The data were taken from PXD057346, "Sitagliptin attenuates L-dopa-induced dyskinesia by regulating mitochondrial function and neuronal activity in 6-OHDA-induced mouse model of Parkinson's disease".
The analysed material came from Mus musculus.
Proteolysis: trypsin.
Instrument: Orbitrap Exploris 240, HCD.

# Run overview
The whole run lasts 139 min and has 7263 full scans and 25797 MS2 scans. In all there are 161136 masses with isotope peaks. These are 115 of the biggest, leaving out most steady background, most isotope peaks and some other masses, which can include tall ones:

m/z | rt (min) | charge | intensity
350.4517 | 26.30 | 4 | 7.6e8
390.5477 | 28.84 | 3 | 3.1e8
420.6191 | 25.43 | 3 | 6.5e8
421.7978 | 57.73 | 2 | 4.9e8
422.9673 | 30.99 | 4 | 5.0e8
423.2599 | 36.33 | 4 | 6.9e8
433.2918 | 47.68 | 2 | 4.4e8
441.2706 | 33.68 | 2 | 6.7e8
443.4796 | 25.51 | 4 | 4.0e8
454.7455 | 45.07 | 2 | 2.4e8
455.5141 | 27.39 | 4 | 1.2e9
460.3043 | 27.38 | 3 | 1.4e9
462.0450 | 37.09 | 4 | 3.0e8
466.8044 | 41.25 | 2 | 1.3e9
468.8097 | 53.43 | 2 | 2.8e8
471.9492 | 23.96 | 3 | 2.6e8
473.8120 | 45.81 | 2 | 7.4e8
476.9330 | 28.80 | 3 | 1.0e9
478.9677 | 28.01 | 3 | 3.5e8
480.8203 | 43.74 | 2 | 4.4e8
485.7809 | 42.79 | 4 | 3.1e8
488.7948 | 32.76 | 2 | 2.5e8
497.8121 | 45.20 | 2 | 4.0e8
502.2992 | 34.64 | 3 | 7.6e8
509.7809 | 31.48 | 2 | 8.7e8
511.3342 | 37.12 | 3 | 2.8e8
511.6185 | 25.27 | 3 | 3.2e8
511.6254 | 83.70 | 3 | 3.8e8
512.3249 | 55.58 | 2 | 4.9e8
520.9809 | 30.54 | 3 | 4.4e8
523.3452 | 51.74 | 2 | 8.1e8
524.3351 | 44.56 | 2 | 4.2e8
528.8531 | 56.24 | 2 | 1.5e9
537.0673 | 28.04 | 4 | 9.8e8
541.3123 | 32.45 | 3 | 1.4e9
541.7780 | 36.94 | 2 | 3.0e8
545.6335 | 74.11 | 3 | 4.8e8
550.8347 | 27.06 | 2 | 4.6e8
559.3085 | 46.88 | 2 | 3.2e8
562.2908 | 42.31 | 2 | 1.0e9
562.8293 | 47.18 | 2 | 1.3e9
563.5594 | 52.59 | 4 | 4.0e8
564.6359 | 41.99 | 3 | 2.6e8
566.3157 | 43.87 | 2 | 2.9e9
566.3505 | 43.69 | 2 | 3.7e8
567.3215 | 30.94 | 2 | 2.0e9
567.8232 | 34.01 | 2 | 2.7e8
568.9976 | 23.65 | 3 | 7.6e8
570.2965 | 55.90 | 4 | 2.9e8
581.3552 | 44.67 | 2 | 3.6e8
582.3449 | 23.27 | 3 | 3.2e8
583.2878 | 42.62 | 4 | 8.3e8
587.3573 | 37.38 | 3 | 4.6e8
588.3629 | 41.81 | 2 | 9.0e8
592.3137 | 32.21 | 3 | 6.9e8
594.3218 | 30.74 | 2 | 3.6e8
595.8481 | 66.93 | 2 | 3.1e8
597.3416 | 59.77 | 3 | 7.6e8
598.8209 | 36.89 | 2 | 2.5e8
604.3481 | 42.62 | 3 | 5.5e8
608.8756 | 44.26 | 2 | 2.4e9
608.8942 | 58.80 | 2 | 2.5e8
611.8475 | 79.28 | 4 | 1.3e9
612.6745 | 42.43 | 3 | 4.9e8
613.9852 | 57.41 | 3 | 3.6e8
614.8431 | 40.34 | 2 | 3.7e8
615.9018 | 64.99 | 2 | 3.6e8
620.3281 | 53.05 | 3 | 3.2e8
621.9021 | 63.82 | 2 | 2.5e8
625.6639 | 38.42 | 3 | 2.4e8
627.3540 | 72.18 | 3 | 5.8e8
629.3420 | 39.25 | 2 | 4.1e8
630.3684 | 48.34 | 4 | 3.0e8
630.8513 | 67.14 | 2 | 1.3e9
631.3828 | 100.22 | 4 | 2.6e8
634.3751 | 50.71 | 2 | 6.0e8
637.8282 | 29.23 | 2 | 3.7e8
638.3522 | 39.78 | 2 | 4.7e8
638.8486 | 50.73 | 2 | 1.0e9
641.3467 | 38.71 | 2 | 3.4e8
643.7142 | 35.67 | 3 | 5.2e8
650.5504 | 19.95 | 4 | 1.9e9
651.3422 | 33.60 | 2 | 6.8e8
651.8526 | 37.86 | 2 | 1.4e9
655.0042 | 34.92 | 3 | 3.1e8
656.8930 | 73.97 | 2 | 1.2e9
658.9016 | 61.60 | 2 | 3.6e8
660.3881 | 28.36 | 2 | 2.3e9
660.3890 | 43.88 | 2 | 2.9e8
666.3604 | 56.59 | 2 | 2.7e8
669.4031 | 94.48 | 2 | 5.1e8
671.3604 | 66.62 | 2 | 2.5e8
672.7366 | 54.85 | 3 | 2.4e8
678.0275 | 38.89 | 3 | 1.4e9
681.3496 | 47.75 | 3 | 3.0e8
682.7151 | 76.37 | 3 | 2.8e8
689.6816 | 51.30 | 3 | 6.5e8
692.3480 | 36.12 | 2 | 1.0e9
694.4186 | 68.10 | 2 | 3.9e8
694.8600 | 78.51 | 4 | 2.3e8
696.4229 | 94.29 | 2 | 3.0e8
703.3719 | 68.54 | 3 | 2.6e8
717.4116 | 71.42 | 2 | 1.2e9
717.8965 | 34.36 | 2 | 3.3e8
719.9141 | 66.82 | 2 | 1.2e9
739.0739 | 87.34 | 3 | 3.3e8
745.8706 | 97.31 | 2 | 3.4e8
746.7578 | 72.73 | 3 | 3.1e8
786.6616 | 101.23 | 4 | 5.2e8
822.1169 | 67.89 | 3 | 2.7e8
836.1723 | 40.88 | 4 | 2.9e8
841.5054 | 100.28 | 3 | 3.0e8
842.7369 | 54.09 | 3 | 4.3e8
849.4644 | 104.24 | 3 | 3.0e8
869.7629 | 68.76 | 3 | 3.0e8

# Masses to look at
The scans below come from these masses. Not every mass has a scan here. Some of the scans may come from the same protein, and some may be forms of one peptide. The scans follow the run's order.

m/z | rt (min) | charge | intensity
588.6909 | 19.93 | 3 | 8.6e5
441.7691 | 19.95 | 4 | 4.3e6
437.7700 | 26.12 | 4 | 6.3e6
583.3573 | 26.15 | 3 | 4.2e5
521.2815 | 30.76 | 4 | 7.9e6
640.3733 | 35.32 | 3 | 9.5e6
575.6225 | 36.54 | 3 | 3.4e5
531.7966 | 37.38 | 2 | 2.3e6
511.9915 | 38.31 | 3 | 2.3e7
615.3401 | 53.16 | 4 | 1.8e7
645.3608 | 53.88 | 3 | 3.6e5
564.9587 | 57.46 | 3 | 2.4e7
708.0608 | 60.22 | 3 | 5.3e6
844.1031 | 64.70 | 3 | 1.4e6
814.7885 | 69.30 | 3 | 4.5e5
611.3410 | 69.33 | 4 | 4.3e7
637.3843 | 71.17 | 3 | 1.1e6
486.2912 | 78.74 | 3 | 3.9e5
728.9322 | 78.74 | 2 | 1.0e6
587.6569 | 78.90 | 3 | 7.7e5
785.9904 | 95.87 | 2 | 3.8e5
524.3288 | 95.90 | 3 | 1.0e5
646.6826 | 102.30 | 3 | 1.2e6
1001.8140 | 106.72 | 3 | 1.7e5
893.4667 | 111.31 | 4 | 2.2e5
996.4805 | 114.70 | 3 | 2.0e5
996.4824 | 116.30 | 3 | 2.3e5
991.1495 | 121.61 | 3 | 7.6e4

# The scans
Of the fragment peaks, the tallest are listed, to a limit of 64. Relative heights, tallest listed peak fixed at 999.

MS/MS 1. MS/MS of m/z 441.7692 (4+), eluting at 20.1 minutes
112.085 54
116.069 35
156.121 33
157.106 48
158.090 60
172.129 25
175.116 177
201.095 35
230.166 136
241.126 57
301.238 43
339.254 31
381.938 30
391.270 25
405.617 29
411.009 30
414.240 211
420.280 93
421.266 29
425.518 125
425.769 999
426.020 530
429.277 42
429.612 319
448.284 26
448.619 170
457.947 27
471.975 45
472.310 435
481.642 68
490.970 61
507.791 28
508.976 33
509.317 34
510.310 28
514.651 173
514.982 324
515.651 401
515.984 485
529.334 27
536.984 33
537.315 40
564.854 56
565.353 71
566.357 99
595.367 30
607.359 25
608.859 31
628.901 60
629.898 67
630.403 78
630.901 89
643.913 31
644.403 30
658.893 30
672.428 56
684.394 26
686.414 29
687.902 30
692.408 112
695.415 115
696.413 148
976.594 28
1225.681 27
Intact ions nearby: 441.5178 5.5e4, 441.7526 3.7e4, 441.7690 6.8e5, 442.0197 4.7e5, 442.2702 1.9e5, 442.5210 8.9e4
Ion assignments:
y1	175.116
b5³⁺	391.270
b6²⁺	643.913
b6³⁺	429.612
b7²⁺	672.428
b7³⁺	448.619
b8³⁺	481.642
y1-H2O	157.106
y1-NH3	158.090
y4-CH4SO	414.240
a1	301.238
precursor-CH4SO⁴⁺	425.769
Imm-R-NH3	112.085
tag ion	230.166
precursor-CH4SO⁴⁺ isotope	426.020
Match: (tmt)-VK(tmt)K(tmt)GADGVM(ox)R
Confidence in the match: 90%

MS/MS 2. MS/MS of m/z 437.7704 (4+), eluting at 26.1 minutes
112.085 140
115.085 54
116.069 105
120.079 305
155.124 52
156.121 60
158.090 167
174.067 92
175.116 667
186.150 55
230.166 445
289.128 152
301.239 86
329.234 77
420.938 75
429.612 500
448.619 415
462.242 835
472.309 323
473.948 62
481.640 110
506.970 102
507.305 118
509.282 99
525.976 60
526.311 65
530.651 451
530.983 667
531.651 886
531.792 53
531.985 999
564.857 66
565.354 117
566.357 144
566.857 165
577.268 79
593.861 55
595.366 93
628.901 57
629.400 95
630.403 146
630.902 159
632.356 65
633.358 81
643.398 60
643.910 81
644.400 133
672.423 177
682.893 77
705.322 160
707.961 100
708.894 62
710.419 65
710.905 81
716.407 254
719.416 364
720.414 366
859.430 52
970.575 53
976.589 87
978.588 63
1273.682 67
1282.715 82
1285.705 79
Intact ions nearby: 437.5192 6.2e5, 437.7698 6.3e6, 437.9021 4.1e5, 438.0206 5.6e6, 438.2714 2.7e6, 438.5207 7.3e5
Relative to scan 1, this peptide measures about 16.00 Da lighter. Recurring here: that scan's b6²⁺, b6³⁺, b7²⁺, b7³⁺, b8³⁺ and y1.
Ion assignments:
y1	175.116
y4	462.242
y5	577.268
y7	705.322
y8²⁺	531.792
y9²⁺	710.419
y9³⁺	473.948
b1	329.234
b6²⁺	643.910
b6³⁺	429.612
b7²⁺	672.423
b7³⁺	448.619
b8³⁺	481.640
y1-NH3	158.090
y2-NH3	289.128
a1	301.239
Imm-R-NH3	112.085
tag ion	230.166
Match: (tmt)-VK(tmt)K(tmt)GADGVMR
Confidence in the match: 99%

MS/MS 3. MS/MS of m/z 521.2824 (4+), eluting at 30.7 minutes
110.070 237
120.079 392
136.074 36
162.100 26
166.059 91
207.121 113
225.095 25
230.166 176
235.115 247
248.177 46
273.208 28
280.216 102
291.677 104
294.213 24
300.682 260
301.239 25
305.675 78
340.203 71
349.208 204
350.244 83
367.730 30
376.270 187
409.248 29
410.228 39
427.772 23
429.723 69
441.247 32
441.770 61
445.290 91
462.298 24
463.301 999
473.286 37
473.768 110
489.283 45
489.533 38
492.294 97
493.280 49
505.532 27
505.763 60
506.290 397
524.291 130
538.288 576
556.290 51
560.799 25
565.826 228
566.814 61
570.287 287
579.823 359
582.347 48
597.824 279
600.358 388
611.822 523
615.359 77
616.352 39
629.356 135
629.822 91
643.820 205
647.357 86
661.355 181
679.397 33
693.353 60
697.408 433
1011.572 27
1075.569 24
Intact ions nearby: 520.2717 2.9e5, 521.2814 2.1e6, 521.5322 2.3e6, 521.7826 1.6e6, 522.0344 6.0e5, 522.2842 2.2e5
Ion assignments:
y1	376.270
y2	463.301
y3	600.358
y3²⁺	300.682
y4	697.408
y4²⁺	349.208
b1²⁺	294.213
b2²⁺	367.730
b3²⁺	441.247
b4²⁺	505.763
b5²⁺	570.287
b6²⁺	643.820
b7²⁺	693.353
y2-H2O	445.290
y3-H2O	582.347
y3-H2O²⁺	291.677
y4-H2O	679.397
y4-H2O²⁺	340.203
b5-CH4SO	1075.569
int PH-CO	207.121
int HS	225.095
int PH	235.115
Imm-H	110.070
Imm-F	120.079
tag ion	230.166
Match: (tmt)-K(tmt)M(ox)M(ox)EEFVPHSK(tmt)
Confidence in the match: 99%

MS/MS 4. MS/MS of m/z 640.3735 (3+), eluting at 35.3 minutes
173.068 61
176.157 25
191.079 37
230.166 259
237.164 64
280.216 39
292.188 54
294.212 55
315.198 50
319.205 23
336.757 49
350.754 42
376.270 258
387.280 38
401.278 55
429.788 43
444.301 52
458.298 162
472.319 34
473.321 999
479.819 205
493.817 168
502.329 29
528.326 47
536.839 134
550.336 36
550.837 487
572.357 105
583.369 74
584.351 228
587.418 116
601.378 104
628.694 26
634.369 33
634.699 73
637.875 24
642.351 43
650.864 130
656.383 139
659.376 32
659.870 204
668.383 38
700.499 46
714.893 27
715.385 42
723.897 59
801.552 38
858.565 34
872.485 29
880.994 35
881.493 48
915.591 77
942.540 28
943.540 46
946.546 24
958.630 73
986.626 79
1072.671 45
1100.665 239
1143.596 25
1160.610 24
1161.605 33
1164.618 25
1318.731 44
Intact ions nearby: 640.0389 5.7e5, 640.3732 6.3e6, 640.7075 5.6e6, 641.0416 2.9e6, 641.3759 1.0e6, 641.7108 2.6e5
Ion assignments:
y1	376.270
y2	473.321
y2²⁺	237.164
y3	601.378
b1	587.418
b1²⁺	294.212
b2	700.499
b2²⁺	350.754
b3	801.552
b3²⁺	401.278
b4	858.565
b4²⁺	429.788
b5	915.591
b5²⁺	458.298
b6	986.626
b6²⁺	493.817
b7	1100.665
b7²⁺	550.837
b8	1318.731
b8²⁺	659.870
b9²⁺	723.897
y3-H2O	583.369
y3-NH3	584.351
b8-H2O²⁺	650.864
b9-H2O²⁺	714.893
b9-NH3²⁺	715.385
a6	958.630
a7	1072.671
precursor-H2O³⁺	634.369
precursor-NH3³⁺	634.699
tag ion	230.166
Match: (tmt)-K(tmt)LTGGANW(diox)QPK(tmt)
Confidence in the match: 90%

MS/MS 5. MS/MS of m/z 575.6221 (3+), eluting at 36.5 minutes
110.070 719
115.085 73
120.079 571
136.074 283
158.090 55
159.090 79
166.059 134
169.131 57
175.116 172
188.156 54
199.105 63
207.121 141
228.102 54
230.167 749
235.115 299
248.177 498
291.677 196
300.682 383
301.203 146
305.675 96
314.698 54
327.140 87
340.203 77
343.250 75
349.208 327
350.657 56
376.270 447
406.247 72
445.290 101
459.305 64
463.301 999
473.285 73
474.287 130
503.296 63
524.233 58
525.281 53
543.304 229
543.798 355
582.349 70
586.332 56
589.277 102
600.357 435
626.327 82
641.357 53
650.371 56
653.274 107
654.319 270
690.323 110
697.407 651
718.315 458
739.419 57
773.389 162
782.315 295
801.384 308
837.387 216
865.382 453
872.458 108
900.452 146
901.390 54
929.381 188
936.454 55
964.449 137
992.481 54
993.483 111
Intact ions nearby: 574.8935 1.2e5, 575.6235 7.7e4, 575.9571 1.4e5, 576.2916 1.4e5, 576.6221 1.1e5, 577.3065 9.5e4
Against scan 3, the neutral mass is about 357.26 Da lighter. Recurring here: that scan's y1, y2, y3, y3²⁺, y4 and y4²⁺.
Ion assignments:
y1	376.270
y2	463.301
y3	600.357
y3²⁺	300.682
y4	697.407
y4²⁺	349.208
b2	524.233
b3	653.274
b4	782.315
b5	929.381
y2-H2O	445.290
y3-H2O	582.349
y3-H2O²⁺	291.677
y4-H2O²⁺	340.203
b3-CH4SO	589.277
b4-CH4SO	718.315
b5-CH4SO	865.382
b6-CH4SO	964.449
a5	901.390
int PH-CO	207.121
int PH	235.115
Imm-H	110.070
Imm-F	120.079
tag ion	230.167
Match: (tmt)-M(ox)M(ox)EEFVPHSK(tmt)
Confidence in the match: 99%

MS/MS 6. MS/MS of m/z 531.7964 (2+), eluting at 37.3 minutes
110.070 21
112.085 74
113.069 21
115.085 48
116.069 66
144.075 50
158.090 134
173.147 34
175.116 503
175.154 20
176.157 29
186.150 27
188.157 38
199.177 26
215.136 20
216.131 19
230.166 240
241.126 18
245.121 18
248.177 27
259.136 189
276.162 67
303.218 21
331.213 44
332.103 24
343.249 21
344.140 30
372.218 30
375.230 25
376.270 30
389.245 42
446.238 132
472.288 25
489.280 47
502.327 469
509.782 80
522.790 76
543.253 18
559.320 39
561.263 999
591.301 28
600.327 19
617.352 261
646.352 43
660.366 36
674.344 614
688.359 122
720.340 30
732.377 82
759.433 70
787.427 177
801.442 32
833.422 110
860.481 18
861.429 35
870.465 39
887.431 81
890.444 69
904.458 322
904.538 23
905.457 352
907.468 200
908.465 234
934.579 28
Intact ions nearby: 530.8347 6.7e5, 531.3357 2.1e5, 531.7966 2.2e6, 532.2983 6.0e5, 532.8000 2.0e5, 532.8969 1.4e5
Ion assignments:
y1	175.116
y2	276.162
y3	389.245
y4	502.327
y5	617.352
y6	732.377
b1	331.213
b2	446.238
b3	561.263
b4	674.344
b5	787.427
y1-NH3	158.090
y2-NH3	259.136
y3-NH3	372.218
y5-NH3	600.327
b3-H2O	543.253
b6-H2O	870.465
a1	303.218
a4	646.352
a5	759.433
precursor-H2O²⁺	522.790
int IT	215.136
int DDL	344.140
Imm-R-NH3	112.085
tag ion	230.166
Match: (tmt)-TDDLITR
Confidence in the match: 99%

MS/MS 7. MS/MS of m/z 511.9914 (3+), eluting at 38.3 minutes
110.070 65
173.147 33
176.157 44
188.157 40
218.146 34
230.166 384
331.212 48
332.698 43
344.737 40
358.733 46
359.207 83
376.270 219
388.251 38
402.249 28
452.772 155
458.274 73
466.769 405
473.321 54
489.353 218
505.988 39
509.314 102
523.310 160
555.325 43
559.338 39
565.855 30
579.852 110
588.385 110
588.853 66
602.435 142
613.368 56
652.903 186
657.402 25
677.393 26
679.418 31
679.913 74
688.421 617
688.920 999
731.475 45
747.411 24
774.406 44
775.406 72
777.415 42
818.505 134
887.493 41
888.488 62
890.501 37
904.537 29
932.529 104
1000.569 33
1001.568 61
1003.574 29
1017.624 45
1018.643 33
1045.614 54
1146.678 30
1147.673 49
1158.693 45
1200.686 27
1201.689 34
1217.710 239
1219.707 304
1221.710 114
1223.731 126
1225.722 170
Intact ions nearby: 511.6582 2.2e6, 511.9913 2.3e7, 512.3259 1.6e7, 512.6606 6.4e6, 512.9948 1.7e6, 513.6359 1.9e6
Ion assignments:
y1	376.270
y2	489.353
y3	602.435
y4	731.475
y5	818.505
y6²⁺	588.385
b1	359.207
b2²⁺	358.733
b3²⁺	402.249
b4	932.529
b4²⁺	466.769
b5	1045.614
b5²⁺	523.310
b6	1158.693
b6²⁺	579.852
a1	331.212
a4	904.537
a5	1017.624
precursor-H2O³⁺	505.988
tag ion	230.166
Match: (tmt)-EK(tmt)SEILK(tmt)
Confidence in the match: 95%

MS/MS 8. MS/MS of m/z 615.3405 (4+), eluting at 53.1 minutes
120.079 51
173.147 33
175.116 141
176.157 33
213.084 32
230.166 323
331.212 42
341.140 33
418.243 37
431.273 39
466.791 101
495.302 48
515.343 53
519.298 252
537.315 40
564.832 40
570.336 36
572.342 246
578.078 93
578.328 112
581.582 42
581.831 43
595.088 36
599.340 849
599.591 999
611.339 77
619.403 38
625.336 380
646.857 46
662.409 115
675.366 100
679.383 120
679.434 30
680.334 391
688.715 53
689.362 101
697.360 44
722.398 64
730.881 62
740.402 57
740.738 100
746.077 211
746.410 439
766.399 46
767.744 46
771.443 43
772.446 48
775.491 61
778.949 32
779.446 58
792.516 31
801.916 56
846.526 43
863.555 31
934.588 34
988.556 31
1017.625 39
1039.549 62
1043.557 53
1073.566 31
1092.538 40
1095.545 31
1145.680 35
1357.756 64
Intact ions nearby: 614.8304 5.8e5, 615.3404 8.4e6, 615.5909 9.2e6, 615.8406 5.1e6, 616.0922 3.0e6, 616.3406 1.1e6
Ion assignments:
y1	175.116
y3	679.434
y4	792.516
y5	863.555
y6	934.588
b1	331.212
b2	418.243
b4	680.334
b5²⁺	519.298
b7²⁺	625.336
b8²⁺	689.362
y2-NH3	515.343
y3-NH3	662.409
y4-NH3	775.491
y5-NH3	846.526
y7-CH4SO	1017.625
y8-CH4SO	1145.680
y10-CH4SO	1357.756
a3	537.315
precursor-CH4SO⁴⁺	599.340
int PDQ	341.140
int DK(tmt)P	570.336
Imm-F	120.079
tag ion	230.166
precursor-CH4SO⁴⁺ isotope	599.591
Match: (tmt)-TSFDK(tmt)PDQM(ox)AALFK(tmt)R
Confidence in the match: 99%

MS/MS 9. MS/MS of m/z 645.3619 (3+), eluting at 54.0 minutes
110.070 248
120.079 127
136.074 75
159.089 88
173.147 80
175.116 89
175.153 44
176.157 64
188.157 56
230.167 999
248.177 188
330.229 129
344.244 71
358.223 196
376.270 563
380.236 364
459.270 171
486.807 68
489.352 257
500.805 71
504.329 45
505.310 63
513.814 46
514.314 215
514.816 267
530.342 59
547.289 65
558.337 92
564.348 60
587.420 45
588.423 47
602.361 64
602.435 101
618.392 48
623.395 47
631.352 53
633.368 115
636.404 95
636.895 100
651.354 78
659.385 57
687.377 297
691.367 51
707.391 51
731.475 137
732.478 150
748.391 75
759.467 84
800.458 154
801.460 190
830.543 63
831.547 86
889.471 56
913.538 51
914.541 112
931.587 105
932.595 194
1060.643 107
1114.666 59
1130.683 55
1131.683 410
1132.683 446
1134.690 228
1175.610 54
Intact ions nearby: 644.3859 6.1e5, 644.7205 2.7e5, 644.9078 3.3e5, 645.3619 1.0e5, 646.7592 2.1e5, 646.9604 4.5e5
Ion assignments:
y1	376.270
y2	505.310
y4	633.368
y5	748.391
y8	1175.610
b1	587.420
b3	759.467
b3²⁺	380.236
b5²⁺	500.805
b7²⁺	651.354
a3	731.475
Imm-W	159.089
tag ion	230.167
Match: (tmt)-K(tmt)GDLQWN(deam)AGEK(tmt)
Confidence in the match: 99%

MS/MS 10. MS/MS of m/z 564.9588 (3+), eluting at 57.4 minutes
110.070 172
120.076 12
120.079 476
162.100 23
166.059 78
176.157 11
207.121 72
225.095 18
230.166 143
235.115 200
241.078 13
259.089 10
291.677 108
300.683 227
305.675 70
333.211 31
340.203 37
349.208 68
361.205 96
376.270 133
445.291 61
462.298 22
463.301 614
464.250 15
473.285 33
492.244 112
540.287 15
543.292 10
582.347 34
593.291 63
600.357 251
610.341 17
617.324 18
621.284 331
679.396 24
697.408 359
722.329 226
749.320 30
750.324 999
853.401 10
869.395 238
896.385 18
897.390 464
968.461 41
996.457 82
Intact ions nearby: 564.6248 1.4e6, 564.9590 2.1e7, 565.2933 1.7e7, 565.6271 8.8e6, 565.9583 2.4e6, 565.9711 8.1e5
Compared with scan 5, this peptide measures about 31.99 Da lighter. Shared peaks include that scan's y1, y2, y3, y3²⁺, y4 and y4²⁺. Moved by the same mass: that scan's b2 to 492.244, b3 to 621.284, b4 to 750.324, b5 to 897.390.
Ion assignments:
y1	376.270
y2	463.301
y3	600.357
y3²⁺	300.683
y4	697.408
y4²⁺	349.208
b1	361.205
b2	492.244
b3	621.284
b4	750.324
b5	897.390
b6	996.457
y2-H2O	445.291
y3-H2O	582.347
y3-H2O²⁺	291.677
y4-H2O	679.396
y4-H2O²⁺	340.203
a1	333.211
a2	464.250
a3	593.291
a4	722.329
a5	869.395
a6	968.461
int PH-CO	207.121
int HS	225.095
int PH	235.115
int EE-H2O	241.078
int EE	259.089
Imm-H	110.070
Imm-F	120.079
tag ion	230.166
Match: (tmt)-MMEEFVPHSK(tmt)
Confidence in the match: 99%

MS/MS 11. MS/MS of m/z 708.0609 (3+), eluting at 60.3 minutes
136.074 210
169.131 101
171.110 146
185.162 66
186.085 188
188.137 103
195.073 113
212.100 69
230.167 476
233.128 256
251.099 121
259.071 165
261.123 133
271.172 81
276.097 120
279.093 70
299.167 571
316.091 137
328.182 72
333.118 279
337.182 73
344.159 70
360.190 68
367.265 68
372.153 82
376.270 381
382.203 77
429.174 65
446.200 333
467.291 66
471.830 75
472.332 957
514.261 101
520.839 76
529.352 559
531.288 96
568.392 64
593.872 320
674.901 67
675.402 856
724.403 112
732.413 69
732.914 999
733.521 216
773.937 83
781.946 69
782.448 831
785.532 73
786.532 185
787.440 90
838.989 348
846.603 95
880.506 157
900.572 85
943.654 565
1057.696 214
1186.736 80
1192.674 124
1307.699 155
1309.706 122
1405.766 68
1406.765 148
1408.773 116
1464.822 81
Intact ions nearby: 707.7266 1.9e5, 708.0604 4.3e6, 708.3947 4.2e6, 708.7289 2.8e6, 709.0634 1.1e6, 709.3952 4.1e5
Ion assignments:
y1	376.270
y2	733.521
y2²⁺	367.265
y3	846.603
y4	943.654
y4²⁺	472.332
y5	1057.696
y5²⁺	529.352
y6	1186.736
y6²⁺	593.872
y7²⁺	675.402
y8	1464.822
y8²⁺	732.914
y9²⁺	782.448
y10²⁺	838.989
b2	171.110
b3	299.167
b4	446.200
y5-NH3²⁺	520.839
y8-NH3²⁺	724.403
y9-NH3²⁺	773.937
b4-CH4SO	382.203
b4-NH3	429.174
a3	271.172
int GQ	186.085
int NP	212.100
int M(ox)I-CO	233.128
int DY-CO	251.099
int M(ox)I	261.123
int QM(ox)	276.097
int DY	279.093
int IVD	328.182
int GQM(ox)	333.118
int M(ox)IV	360.190
int PLK(tmt)	568.392
Imm-Y	136.074
tag ion	230.167
Match: LGQM(ox)IVDYENPLK(tmt)K(tmt)
Confidence in the match: 99%

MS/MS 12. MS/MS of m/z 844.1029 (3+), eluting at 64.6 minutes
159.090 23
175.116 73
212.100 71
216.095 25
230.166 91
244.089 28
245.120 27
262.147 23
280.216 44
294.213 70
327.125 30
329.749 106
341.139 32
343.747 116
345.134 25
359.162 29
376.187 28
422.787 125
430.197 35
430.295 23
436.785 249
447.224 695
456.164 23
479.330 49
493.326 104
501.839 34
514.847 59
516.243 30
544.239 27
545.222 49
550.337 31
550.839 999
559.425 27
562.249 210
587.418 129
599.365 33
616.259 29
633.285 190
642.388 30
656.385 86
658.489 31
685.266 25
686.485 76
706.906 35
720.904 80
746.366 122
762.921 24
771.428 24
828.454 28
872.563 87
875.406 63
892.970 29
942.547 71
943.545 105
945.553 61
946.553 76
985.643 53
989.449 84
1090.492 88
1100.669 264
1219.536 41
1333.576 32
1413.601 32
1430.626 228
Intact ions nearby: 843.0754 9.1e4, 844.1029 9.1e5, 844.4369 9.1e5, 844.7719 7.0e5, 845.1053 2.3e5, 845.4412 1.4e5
Ion assignments:
y1	175.116
y2	262.147
y3	376.187
y4	447.224
y5	562.249
y6	633.285
y7	746.366
y8	875.406
y9	989.449
y10	1090.492
y11	1219.536
y12	1333.576
y13	1430.626
b1	587.418
b1²⁺	294.213
b2	686.485
b2²⁺	343.747
b3	872.563
b3²⁺	436.785
b4	985.643
b4²⁺	493.326
b5	1100.669
b5²⁺	550.839
b6²⁺	599.365
b7²⁺	656.385
b8²⁺	720.904
b9²⁺	771.428
b10²⁺	828.454
b11²⁺	892.970
y2-NH3	245.120
y3-NH3	359.162
y4-NH3	430.197
y5-H2O	544.239
y5-NH3	545.222
y6-NH3	616.259
y13-NH3	1413.601
b9-NH3²⁺	762.921
a1	559.425
a2	658.489
int PN	212.100
int TN	216.095
int NE	244.089
int DPN	327.125
int PNE	341.139
int NET	345.134
int DPNE	456.164
int PNETNE	685.266
Imm-W	159.090
tag ion	230.166
Match: (tmt)-K(tmt)VWLDPNETNEIAN(deam)ANSR
Confidence in the match: 99%

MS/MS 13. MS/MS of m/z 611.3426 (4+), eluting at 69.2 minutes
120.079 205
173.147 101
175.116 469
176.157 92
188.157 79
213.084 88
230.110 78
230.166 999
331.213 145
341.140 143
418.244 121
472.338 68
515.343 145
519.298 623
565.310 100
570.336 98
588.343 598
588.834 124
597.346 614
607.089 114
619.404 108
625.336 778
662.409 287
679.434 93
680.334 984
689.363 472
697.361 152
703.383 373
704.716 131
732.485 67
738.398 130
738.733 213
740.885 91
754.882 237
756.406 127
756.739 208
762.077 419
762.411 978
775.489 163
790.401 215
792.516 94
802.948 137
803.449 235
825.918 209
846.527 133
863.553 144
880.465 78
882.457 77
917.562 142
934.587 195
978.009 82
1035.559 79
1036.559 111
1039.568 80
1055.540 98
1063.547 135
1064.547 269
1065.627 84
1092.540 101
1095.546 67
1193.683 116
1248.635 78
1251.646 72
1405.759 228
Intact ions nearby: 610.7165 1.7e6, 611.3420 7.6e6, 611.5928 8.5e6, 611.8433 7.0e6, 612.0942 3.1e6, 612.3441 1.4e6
Against scan 8, the neutral mass is about 15.99 Da lighter. The peaks in common include that scan's b5²⁺, b7²⁺, b8²⁺, y1, y3, y4, y5 and y6.
Ion assignments:
y1	175.116
y3	679.434
y4	792.516
y5	863.553
y6	934.587
y7	1065.627
y8	1193.683
y8²⁺	597.346
y10	1405.759
y10²⁺	703.383
y11³⁺	588.343
y14³⁺	704.716
b1	331.213
b2	418.244
b3	565.310
b4	680.334
b5²⁺	519.298
b7²⁺	625.336
b8²⁺	689.363
b9²⁺	754.882
b10²⁺	790.401
b11²⁺	825.918
b12²⁺	882.457
y2-NH3	515.343
y3-NH3	662.409
y4-NH3	775.489
y5-NH3	846.527
y6-NH3	917.562
y8-NH3²⁺	588.834
precursor-NH3⁴⁺	607.089
int PD	213.084
int PDQ	341.140
int DK(tmt)P	570.336
Imm-F	120.079
tag ion	230.166
Match: (tmt)-TSFDK(tmt)PDQMAALFK(tmt)R
Confidence in the match: 99%

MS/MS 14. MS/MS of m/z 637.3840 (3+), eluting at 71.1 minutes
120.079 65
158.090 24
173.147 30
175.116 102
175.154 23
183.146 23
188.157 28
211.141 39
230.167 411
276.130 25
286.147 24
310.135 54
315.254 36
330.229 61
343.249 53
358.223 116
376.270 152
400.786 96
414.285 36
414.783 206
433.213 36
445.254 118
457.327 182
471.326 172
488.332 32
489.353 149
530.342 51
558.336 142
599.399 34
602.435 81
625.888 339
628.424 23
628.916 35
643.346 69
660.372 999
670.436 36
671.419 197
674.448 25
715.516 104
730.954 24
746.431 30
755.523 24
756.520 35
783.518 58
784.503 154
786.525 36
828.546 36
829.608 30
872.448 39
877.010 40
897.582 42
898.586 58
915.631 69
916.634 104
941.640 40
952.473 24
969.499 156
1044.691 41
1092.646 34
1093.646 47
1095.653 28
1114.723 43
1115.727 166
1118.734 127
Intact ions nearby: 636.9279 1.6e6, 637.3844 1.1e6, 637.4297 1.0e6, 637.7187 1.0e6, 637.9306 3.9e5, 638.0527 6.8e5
Ion assignments:
y1	175.116
y5	660.372
y7	872.448
y8	969.499
b1	343.249
b3²⁺	414.783
b4	941.640
b4²⁺	471.326
b7²⁺	625.888
b9²⁺	730.954
y1-NH3	158.090
y2-NH3	286.147
y3-NH3	433.213
y5-NH3	643.346
y8-NH3	952.473
a1	315.254
int LP-CO	183.146
int LP	211.141
int FQ	276.130
int PPD	310.135
int QK(tmt)L	599.399
Imm-F	120.079
tag ion	230.167
Match: (tmt)-LQK(tmt)LPPDPLFQR
Confidence in the match: 99%

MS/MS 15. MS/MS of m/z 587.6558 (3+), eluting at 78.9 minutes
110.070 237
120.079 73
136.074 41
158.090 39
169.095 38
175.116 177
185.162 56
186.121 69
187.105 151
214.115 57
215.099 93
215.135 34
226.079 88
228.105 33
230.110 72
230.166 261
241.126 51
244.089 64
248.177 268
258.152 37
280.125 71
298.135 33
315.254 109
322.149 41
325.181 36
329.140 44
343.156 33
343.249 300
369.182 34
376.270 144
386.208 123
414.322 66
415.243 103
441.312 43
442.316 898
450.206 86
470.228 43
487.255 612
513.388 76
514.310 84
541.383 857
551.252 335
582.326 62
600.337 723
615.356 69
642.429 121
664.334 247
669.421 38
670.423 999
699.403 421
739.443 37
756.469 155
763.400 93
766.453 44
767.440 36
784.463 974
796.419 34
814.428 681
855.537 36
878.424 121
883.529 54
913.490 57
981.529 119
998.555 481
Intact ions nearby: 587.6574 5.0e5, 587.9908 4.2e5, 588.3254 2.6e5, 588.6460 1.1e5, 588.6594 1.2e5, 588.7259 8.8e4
Ion assignments:
y1	175.116
y2	322.149
y3	450.206
y4	551.252
y5	664.334
y6	763.400
y7	878.424
b1	343.249
b2	442.316
b3	541.383
b4	670.423
b5	784.463
b6	883.529
b7	998.555
y1-NH3	158.090
y2-CH4SO	258.152
y3-CH4SO	386.208
y4-CH4SO	487.255
y5-CH4SO	600.337
y6-CH4SO	699.403
y7-CH4SO	814.428
y8-CH4SO	913.490
b5-H2O	766.453
b5-NH3	767.440
b7-NH3	981.529
a1	315.254
a2	414.322
a3	513.388
a4	642.429
a5	756.469
a6	855.537
int NV-CO	186.121
int VD-CO	187.105
int NV	214.115
int VD	215.099
int LT	215.135
int EN-H2O	226.079
int TQ	230.110
int EN	244.089
int NVD	329.140
int VEN	343.156
tag ion	230.166
Match: (tmt)-LVVENVDVLTQM(ox)R
Confidence in the match: 99%

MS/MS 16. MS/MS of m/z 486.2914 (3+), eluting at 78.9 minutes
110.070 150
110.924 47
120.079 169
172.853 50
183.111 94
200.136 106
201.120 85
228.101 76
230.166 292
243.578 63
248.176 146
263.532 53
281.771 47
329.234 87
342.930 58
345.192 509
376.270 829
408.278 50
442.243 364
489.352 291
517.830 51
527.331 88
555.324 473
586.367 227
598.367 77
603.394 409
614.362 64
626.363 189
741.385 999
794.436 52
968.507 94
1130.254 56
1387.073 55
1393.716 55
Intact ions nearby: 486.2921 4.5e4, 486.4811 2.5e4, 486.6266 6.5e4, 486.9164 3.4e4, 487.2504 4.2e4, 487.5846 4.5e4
Ion assignments:
y1	376.270
y2	489.352
y3	603.394
b1	345.192
b2	442.243
b3	555.324
b4	626.363
b5	741.385
b7	968.507
y3-NH3	586.367
a3	527.331
a4	598.367
tag ion	230.166
Match: (tmt)-DPLADLNIK(tmt)
Confidence in the match: 99%

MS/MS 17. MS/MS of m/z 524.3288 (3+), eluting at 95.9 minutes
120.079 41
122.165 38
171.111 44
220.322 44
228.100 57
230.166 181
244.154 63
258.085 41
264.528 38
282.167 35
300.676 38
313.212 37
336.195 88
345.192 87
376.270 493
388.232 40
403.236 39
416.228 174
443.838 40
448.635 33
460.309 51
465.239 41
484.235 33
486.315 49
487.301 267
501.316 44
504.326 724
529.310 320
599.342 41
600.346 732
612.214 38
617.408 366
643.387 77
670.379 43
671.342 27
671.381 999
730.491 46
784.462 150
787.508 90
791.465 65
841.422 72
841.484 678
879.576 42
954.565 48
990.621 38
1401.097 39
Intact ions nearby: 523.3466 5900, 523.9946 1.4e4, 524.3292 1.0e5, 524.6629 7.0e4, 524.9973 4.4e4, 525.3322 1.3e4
Ion assignments:
y1	376.270
y2	504.326
y3	617.408
y4	730.491
y5	787.508
y7²⁺	486.315
b1	345.192
b2	416.228
b3	529.310
b4	600.346
b5	671.381
b6	784.462
b7	841.484
b8	954.565
y2-NH3	487.301
y2-NH3²⁺	244.154
a2	388.232
a3	501.316
a5	643.387
int LG	171.111
tag ion	230.166
Match: (tmt)-DAIAALGLLQK(tmt)
Confidence in the match: 99%

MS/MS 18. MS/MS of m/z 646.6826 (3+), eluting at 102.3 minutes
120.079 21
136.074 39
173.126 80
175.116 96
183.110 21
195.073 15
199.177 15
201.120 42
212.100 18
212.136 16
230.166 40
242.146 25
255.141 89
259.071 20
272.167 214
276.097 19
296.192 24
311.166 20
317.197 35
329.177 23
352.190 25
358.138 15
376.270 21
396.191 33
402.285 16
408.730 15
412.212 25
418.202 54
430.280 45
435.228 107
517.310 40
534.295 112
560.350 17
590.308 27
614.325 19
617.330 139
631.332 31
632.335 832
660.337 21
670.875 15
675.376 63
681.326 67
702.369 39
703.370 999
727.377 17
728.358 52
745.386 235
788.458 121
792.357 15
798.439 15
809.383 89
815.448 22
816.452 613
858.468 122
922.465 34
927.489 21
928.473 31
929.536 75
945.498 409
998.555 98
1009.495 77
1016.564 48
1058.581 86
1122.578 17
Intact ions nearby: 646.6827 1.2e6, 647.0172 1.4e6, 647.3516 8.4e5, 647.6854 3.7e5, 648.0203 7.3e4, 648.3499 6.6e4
Ion assignments:
y1	175.116
y2	272.167
y3	435.228
y4	534.295
y5	681.326
y6	809.383
y7	922.465
y8	1009.495
y9	1122.578
b1	317.197
b2	430.280
b3	517.310
b4	632.335
b5	703.370
b6	816.452
b7	929.536
b8	1016.564
y2-NH3	255.141
y3-NH3	418.202
y5-CH4SO	617.330
y6-CH4SO	745.386
y6-NH3	792.357
y7-CH4SO	858.468
y8-CH4SO	945.498
y9-CH4SO	1058.581
b4-H2O	614.325
b6-H2O	798.439
b8-H2O	998.555
a2	402.285
a5	675.376
a6	788.458
int LS-CO	173.126
int LS-H2O	183.110
int LS	201.120
int LQ	242.146
int QM(ox)	276.097
int SLQ-H2O	311.166
int SLQ	329.177
Imm-Y	136.074
tag ion	230.166
Match: (tmt)-SLSDALISLQM(ox)VYPR
Confidence in the match: 99%

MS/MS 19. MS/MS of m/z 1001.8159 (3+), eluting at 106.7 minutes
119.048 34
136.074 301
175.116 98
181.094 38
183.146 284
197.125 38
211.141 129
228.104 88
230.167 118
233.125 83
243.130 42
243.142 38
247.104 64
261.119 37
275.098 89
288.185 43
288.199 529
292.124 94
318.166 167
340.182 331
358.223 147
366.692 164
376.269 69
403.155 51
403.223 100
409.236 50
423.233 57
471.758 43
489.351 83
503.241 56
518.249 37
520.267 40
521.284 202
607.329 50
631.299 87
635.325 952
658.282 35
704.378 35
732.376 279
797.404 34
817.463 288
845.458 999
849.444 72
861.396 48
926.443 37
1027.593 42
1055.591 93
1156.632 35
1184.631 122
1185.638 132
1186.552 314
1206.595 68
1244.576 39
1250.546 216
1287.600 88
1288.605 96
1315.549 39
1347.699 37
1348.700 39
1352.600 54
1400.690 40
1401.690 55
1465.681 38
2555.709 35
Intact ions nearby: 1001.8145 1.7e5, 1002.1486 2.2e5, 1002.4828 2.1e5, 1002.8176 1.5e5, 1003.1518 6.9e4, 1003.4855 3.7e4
Ion assignments:
y1	175.116
y2	288.199
y3	403.223
y4	518.249
b1	358.223
b2	521.284
b3	635.325
b4	732.376
b5	845.458
b7	1055.591
b8	1184.631
b9	1347.699
y7-CH4SO	861.396
y10-CH4SO	1250.546
a3	607.329
a4	704.378
a5	817.463
a7	1027.593
a8	1156.632
int PL-CO	183.146
int PL	211.141
int PY-CO	233.125
int IE	243.130
int PY	261.119
int YQ	292.124
int PIE	340.182
int PIEY	503.241
int PIEYQ	631.299
Imm-Y	136.074
tag ion	230.167
b8 isotope	1185.638
b9 isotope	1348.700
Match: (tmt)-QYNPLPIEYQLTPYEM(ox)LM(ox)DDIR
Confidence in the match: 99%

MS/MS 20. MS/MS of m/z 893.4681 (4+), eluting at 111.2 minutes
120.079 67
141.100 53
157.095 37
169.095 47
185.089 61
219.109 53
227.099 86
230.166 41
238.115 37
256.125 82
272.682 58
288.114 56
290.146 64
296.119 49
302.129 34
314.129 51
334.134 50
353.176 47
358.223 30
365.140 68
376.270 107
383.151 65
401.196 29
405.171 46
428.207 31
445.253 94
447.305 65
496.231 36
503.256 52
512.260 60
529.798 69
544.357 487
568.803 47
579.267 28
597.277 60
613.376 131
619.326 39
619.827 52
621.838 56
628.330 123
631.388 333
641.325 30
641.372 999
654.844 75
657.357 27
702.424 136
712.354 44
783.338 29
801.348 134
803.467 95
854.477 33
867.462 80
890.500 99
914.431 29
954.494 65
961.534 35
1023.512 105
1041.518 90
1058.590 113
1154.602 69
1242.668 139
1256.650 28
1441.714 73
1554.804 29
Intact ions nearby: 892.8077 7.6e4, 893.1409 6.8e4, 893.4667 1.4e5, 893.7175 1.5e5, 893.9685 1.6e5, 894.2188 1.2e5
Ion assignments:
y1	376.270
y2	447.305
y3	544.357
y3²⁺	272.682
y4	631.388
y5	702.424
y6	803.467
y7	890.500
y8	961.534
y9	1058.590
y9²⁺	529.798
y11	1242.668
y11²⁺	621.838
y12²⁺	657.357
b2	358.223
b3	445.253
b5	641.372
b7	867.462
b8	954.494
b9	1041.518
b10	1154.602
b13	1441.714
b14	1554.804
y4-H2O	613.376
y24-H2O²⁺	1256.650
b9-H2O	1023.512
int AP-CO	141.100
int SP-CO	157.095
int AP	169.095
int SP	185.089
int AF	219.109
int PE	227.099
int ASP-H2O	238.115
int ASP	256.125
int TAD	288.114
int AFA	290.146
int PES-H2O	296.119
int SVD	302.129
int PES	314.129
int DAF	334.134
int APSP	353.176
int LTAD	401.196
int DAFA	405.171
int PASTA	428.207
int PVPESS	597.277
Imm-F	120.079
tag ion	230.166
Match: (tmt)-GASPVPESSLTADLLSVDAFAAPSPASTASPAK(tmt)
Confidence in the match: 99%

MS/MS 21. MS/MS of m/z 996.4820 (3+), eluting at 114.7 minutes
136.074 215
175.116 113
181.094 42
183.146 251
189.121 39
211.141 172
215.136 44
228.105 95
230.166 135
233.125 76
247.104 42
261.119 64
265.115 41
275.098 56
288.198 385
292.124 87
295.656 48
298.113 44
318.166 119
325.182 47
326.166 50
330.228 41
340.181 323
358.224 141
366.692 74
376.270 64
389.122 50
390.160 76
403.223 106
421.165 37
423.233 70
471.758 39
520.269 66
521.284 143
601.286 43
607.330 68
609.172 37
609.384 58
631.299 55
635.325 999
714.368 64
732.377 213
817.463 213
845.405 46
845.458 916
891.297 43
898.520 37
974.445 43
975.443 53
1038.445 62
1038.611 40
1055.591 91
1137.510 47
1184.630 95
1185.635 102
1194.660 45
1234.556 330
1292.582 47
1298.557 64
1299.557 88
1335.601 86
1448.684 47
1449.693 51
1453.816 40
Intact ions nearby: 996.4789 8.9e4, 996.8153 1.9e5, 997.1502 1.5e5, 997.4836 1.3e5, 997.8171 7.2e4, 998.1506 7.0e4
Compared with scan 19, the neutral mass is about 16.00 Da lighter. Shared peaks include scan 19's b3, b4, b5, b7, b8, y1, y2 and y3.
Ion assignments:
y1	175.116
y2	288.198
y3	403.223
y8	1038.445
y10	1298.557
b1	358.224
b2	521.284
b3	635.325
b4	732.377
b5	845.458
b7	1055.591
b8	1184.630
y5-CH4SO	601.286
y7-CH4SO	845.405
y8-CH4SO	974.445
y9-CH4SO	1137.510
y10-CH4SO	1234.556
y11-CH4SO	1335.601
y12-CH4SO	1448.684
b4-H2O	714.368
a1	330.228
a3	607.330
a5	817.463
int PL-CO	183.146
int PL	211.141
int LT	215.136
int PY-CO	233.125
int PY	261.119
int YQ	292.124
int NPL	325.182
int PIE	340.181
int PYE	390.160
int EYQ	421.165
int PIEYQ	631.299
Imm-Y	136.074
tag ion	230.166
y8-CH4SO isotope	975.443
b8 isotope	1185.635
y10 isotope	1299.557
y12-CH4SO isotope	1449.693
Match: (tmt)-QYNPLPIEYQLTPYEMLM(ox)DDIR
Confidence in the match: 55%
Other candidates: (tmt)-QYNPLPIEYQLTPYEM(ox)LMDDIR (45%)
The fragments leave the site open.

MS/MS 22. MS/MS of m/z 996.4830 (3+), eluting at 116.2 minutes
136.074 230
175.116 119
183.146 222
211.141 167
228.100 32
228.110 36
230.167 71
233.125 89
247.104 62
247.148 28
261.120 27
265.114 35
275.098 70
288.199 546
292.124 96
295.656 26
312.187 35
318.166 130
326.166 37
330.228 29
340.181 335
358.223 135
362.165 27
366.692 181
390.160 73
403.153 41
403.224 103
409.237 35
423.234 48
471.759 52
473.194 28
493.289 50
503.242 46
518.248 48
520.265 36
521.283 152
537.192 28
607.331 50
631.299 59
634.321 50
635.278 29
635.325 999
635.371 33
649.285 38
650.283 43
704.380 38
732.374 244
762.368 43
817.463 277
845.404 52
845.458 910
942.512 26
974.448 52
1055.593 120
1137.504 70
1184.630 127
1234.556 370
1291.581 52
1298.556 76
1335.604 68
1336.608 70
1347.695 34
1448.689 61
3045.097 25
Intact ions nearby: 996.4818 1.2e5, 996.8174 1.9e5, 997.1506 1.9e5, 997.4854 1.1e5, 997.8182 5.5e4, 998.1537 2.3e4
Compared with scan 19, the neutral mass is about 16.00 Da lighter. The peaks in common include scan 19's b5, b7, b8, b9, y1, y2, y3 and y4.
Ion assignments:
y1	175.116
y2	288.199
y3	403.224
y4	518.248
y5	649.285
y6	762.368
y10	1298.556
b1	358.223
b2	521.283
b3	635.325
b4	732.374
b5	845.458
b6	942.512
b7	1055.593
b8	1184.630
b9	1347.695
y7-CH4SO	845.404
y8-CH4SO	974.448
y9-CH4SO	1137.504
y10-CH4SO	1234.556
y11-CH4SO	1335.604
y12-CH4SO	1448.689
a1	330.228
a2	493.289
a3	607.331
a4	704.380
a5	817.463
int PL-CO	183.146
int PL	211.141
int PY-CO	233.125
int PY	261.120
int YQ	292.124
int LTP	312.187
int PIE	340.181
int TPY	362.165
int PYE	390.160
int PIEY	503.242
int PYEM(ox)	537.192
int PIEYQ	631.299
Imm-Y	136.074
tag ion	230.167
y11-CH4SO isotope	1336.608
Match: (tmt)-QYNPLPIEYQLTPYEM(ox)LMDDIR
Confidence in the match: 99%

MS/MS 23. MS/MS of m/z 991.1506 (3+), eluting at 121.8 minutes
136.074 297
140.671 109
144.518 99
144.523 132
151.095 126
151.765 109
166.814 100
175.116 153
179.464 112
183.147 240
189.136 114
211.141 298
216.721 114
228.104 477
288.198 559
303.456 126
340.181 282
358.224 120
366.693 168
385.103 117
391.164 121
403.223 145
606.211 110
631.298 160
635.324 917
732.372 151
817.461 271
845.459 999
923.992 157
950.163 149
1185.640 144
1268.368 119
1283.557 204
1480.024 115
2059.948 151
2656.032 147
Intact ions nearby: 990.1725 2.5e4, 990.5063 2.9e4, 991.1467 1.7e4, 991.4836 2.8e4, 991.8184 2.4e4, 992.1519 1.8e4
Against scan 22, this peptide measures about 16.00 Da lighter. The peaks in common include that scan's b1, b3, b4, b5, y1, y2 and y3.
Ion assignments:
y1	175.116
y2	288.198
y3	403.223
b1	358.224
b3	635.324
b4	732.372
b5	845.459
a5	817.461
int PL-CO	183.147
int PL	211.141
int PIE	340.181
int PIEYQ	631.298
Imm-Y	136.074
Match: (tmt)-QYNPLPIEYQLTPYEMLMDDIR
Confidence in the match: 90%

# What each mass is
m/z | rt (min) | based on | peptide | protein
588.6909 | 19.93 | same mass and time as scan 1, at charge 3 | (tmt)-VK(tmt)K(tmt)GADGVM(ox)R | Snap91
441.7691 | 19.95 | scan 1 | (tmt)-VK(tmt)K(tmt)GADGVM(ox)R | Snap91
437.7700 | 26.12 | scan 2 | (tmt)-VK(tmt)K(tmt)GADGVMR | Snap91
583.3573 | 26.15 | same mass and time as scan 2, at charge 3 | (tmt)-VK(tmt)K(tmt)GADGVMR | Snap91
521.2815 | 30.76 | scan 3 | (tmt)-K(tmt)M(ox)M(ox)EEFVPHSK(tmt) | Nckap1
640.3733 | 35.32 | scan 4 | (tmt)-K(tmt)LTGGANW(diox)QPK(tmt) | Snap91
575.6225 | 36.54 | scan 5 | (tmt)-M(ox)M(ox)EEFVPHSK(tmt) | Nckap1
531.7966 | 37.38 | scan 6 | (tmt)-TDDLITR | Cnot1
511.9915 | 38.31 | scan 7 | (tmt)-EK(tmt)SEILK(tmt) | Nckap1
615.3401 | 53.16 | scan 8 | (tmt)-TSFDK(tmt)PDQM(ox)AALFK(tmt)R | Nckap1
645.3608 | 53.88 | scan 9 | (tmt)-K(tmt)GDLQWN(deam)AGEK(tmt) | Snap91
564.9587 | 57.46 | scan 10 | (tmt)-MMEEFVPHSK(tmt) | Nckap1
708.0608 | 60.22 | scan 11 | LGQM(ox)IVDYENPLK(tmt)K(tmt) | Nckap1
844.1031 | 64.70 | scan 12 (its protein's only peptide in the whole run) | (tmt)-K(tmt)VWLDPNETNEIAN(deam)ANSR | Rpl19 (rests on one peptide)
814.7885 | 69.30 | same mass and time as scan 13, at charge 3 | (tmt)-TSFDK(tmt)PDQMAALFK(tmt)R | Nckap1
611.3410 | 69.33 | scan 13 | (tmt)-TSFDK(tmt)PDQMAALFK(tmt)R | Nckap1
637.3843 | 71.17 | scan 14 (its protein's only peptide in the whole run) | (tmt)-LQK(tmt)LPPDPLFQR | Lrfn5 (rests on one peptide)
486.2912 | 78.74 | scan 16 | (tmt)-DPLADLNIK(tmt) | Snap91
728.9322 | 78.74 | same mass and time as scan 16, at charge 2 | (tmt)-DPLADLNIK(tmt) | Snap91
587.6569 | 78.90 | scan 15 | (tmt)-LVVENVDVLTQM(ox)R | Nckap1
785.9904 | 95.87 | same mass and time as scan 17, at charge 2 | (tmt)-DAIAALGLLQK(tmt) | Cnot1
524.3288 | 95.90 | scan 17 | (tmt)-DAIAALGLLQK(tmt) | Cnot1
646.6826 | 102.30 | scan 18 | (tmt)-SLSDALISLQM(ox)VYPR | Nckap1
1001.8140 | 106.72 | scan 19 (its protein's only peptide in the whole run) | (tmt)-QYNPLPIEYQLTPYEM(ox)LM(ox)DDIR | Spire1 (rests on one peptide)
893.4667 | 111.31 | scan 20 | (tmt)-GASPVPESSLTADLLSVDAFAAPSPASTASPAK(tmt) | Snap91
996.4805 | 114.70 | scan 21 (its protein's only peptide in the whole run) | (tmt)-QYNPLPIEYQLTPYEMLM(ox)DDIR (site uncertain) | Spire1 (rests on one peptide)
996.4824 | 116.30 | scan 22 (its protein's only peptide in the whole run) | (tmt)-QYNPLPIEYQLTPYEM(ox)LMDDIR | Spire1 (rests on one peptide)
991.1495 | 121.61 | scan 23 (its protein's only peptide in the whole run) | (tmt)-QYNPLPIEYQLTPYEMLMDDIR | Spire1 (rests on one peptide)

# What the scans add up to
- Scans 1, 2, 4, 9, 16 and 20: 5 peptides of Clathrin coat assembly protein AP180 (Snap91, Q61548). These scans cover residues 148-157, 598-630, 775-796 and 890-898 of its 901 residues.
- Scans 3, 5, 7, 8, 10, 11, 13, 15 and 18: 7 peptides of Nck-associated protein 1 (Nckap1, P28660). These scans cover residues 82-88, 178-216 and 869-896 of its 1128 residues.
- Scans 6 and 17: 2 peptides of CCR4-NOT transcription complex subunit 1 (Cnot1, Q6ZQ08). These scans cover residues 1653-1663 and 1890-1896 of its 2375 residues.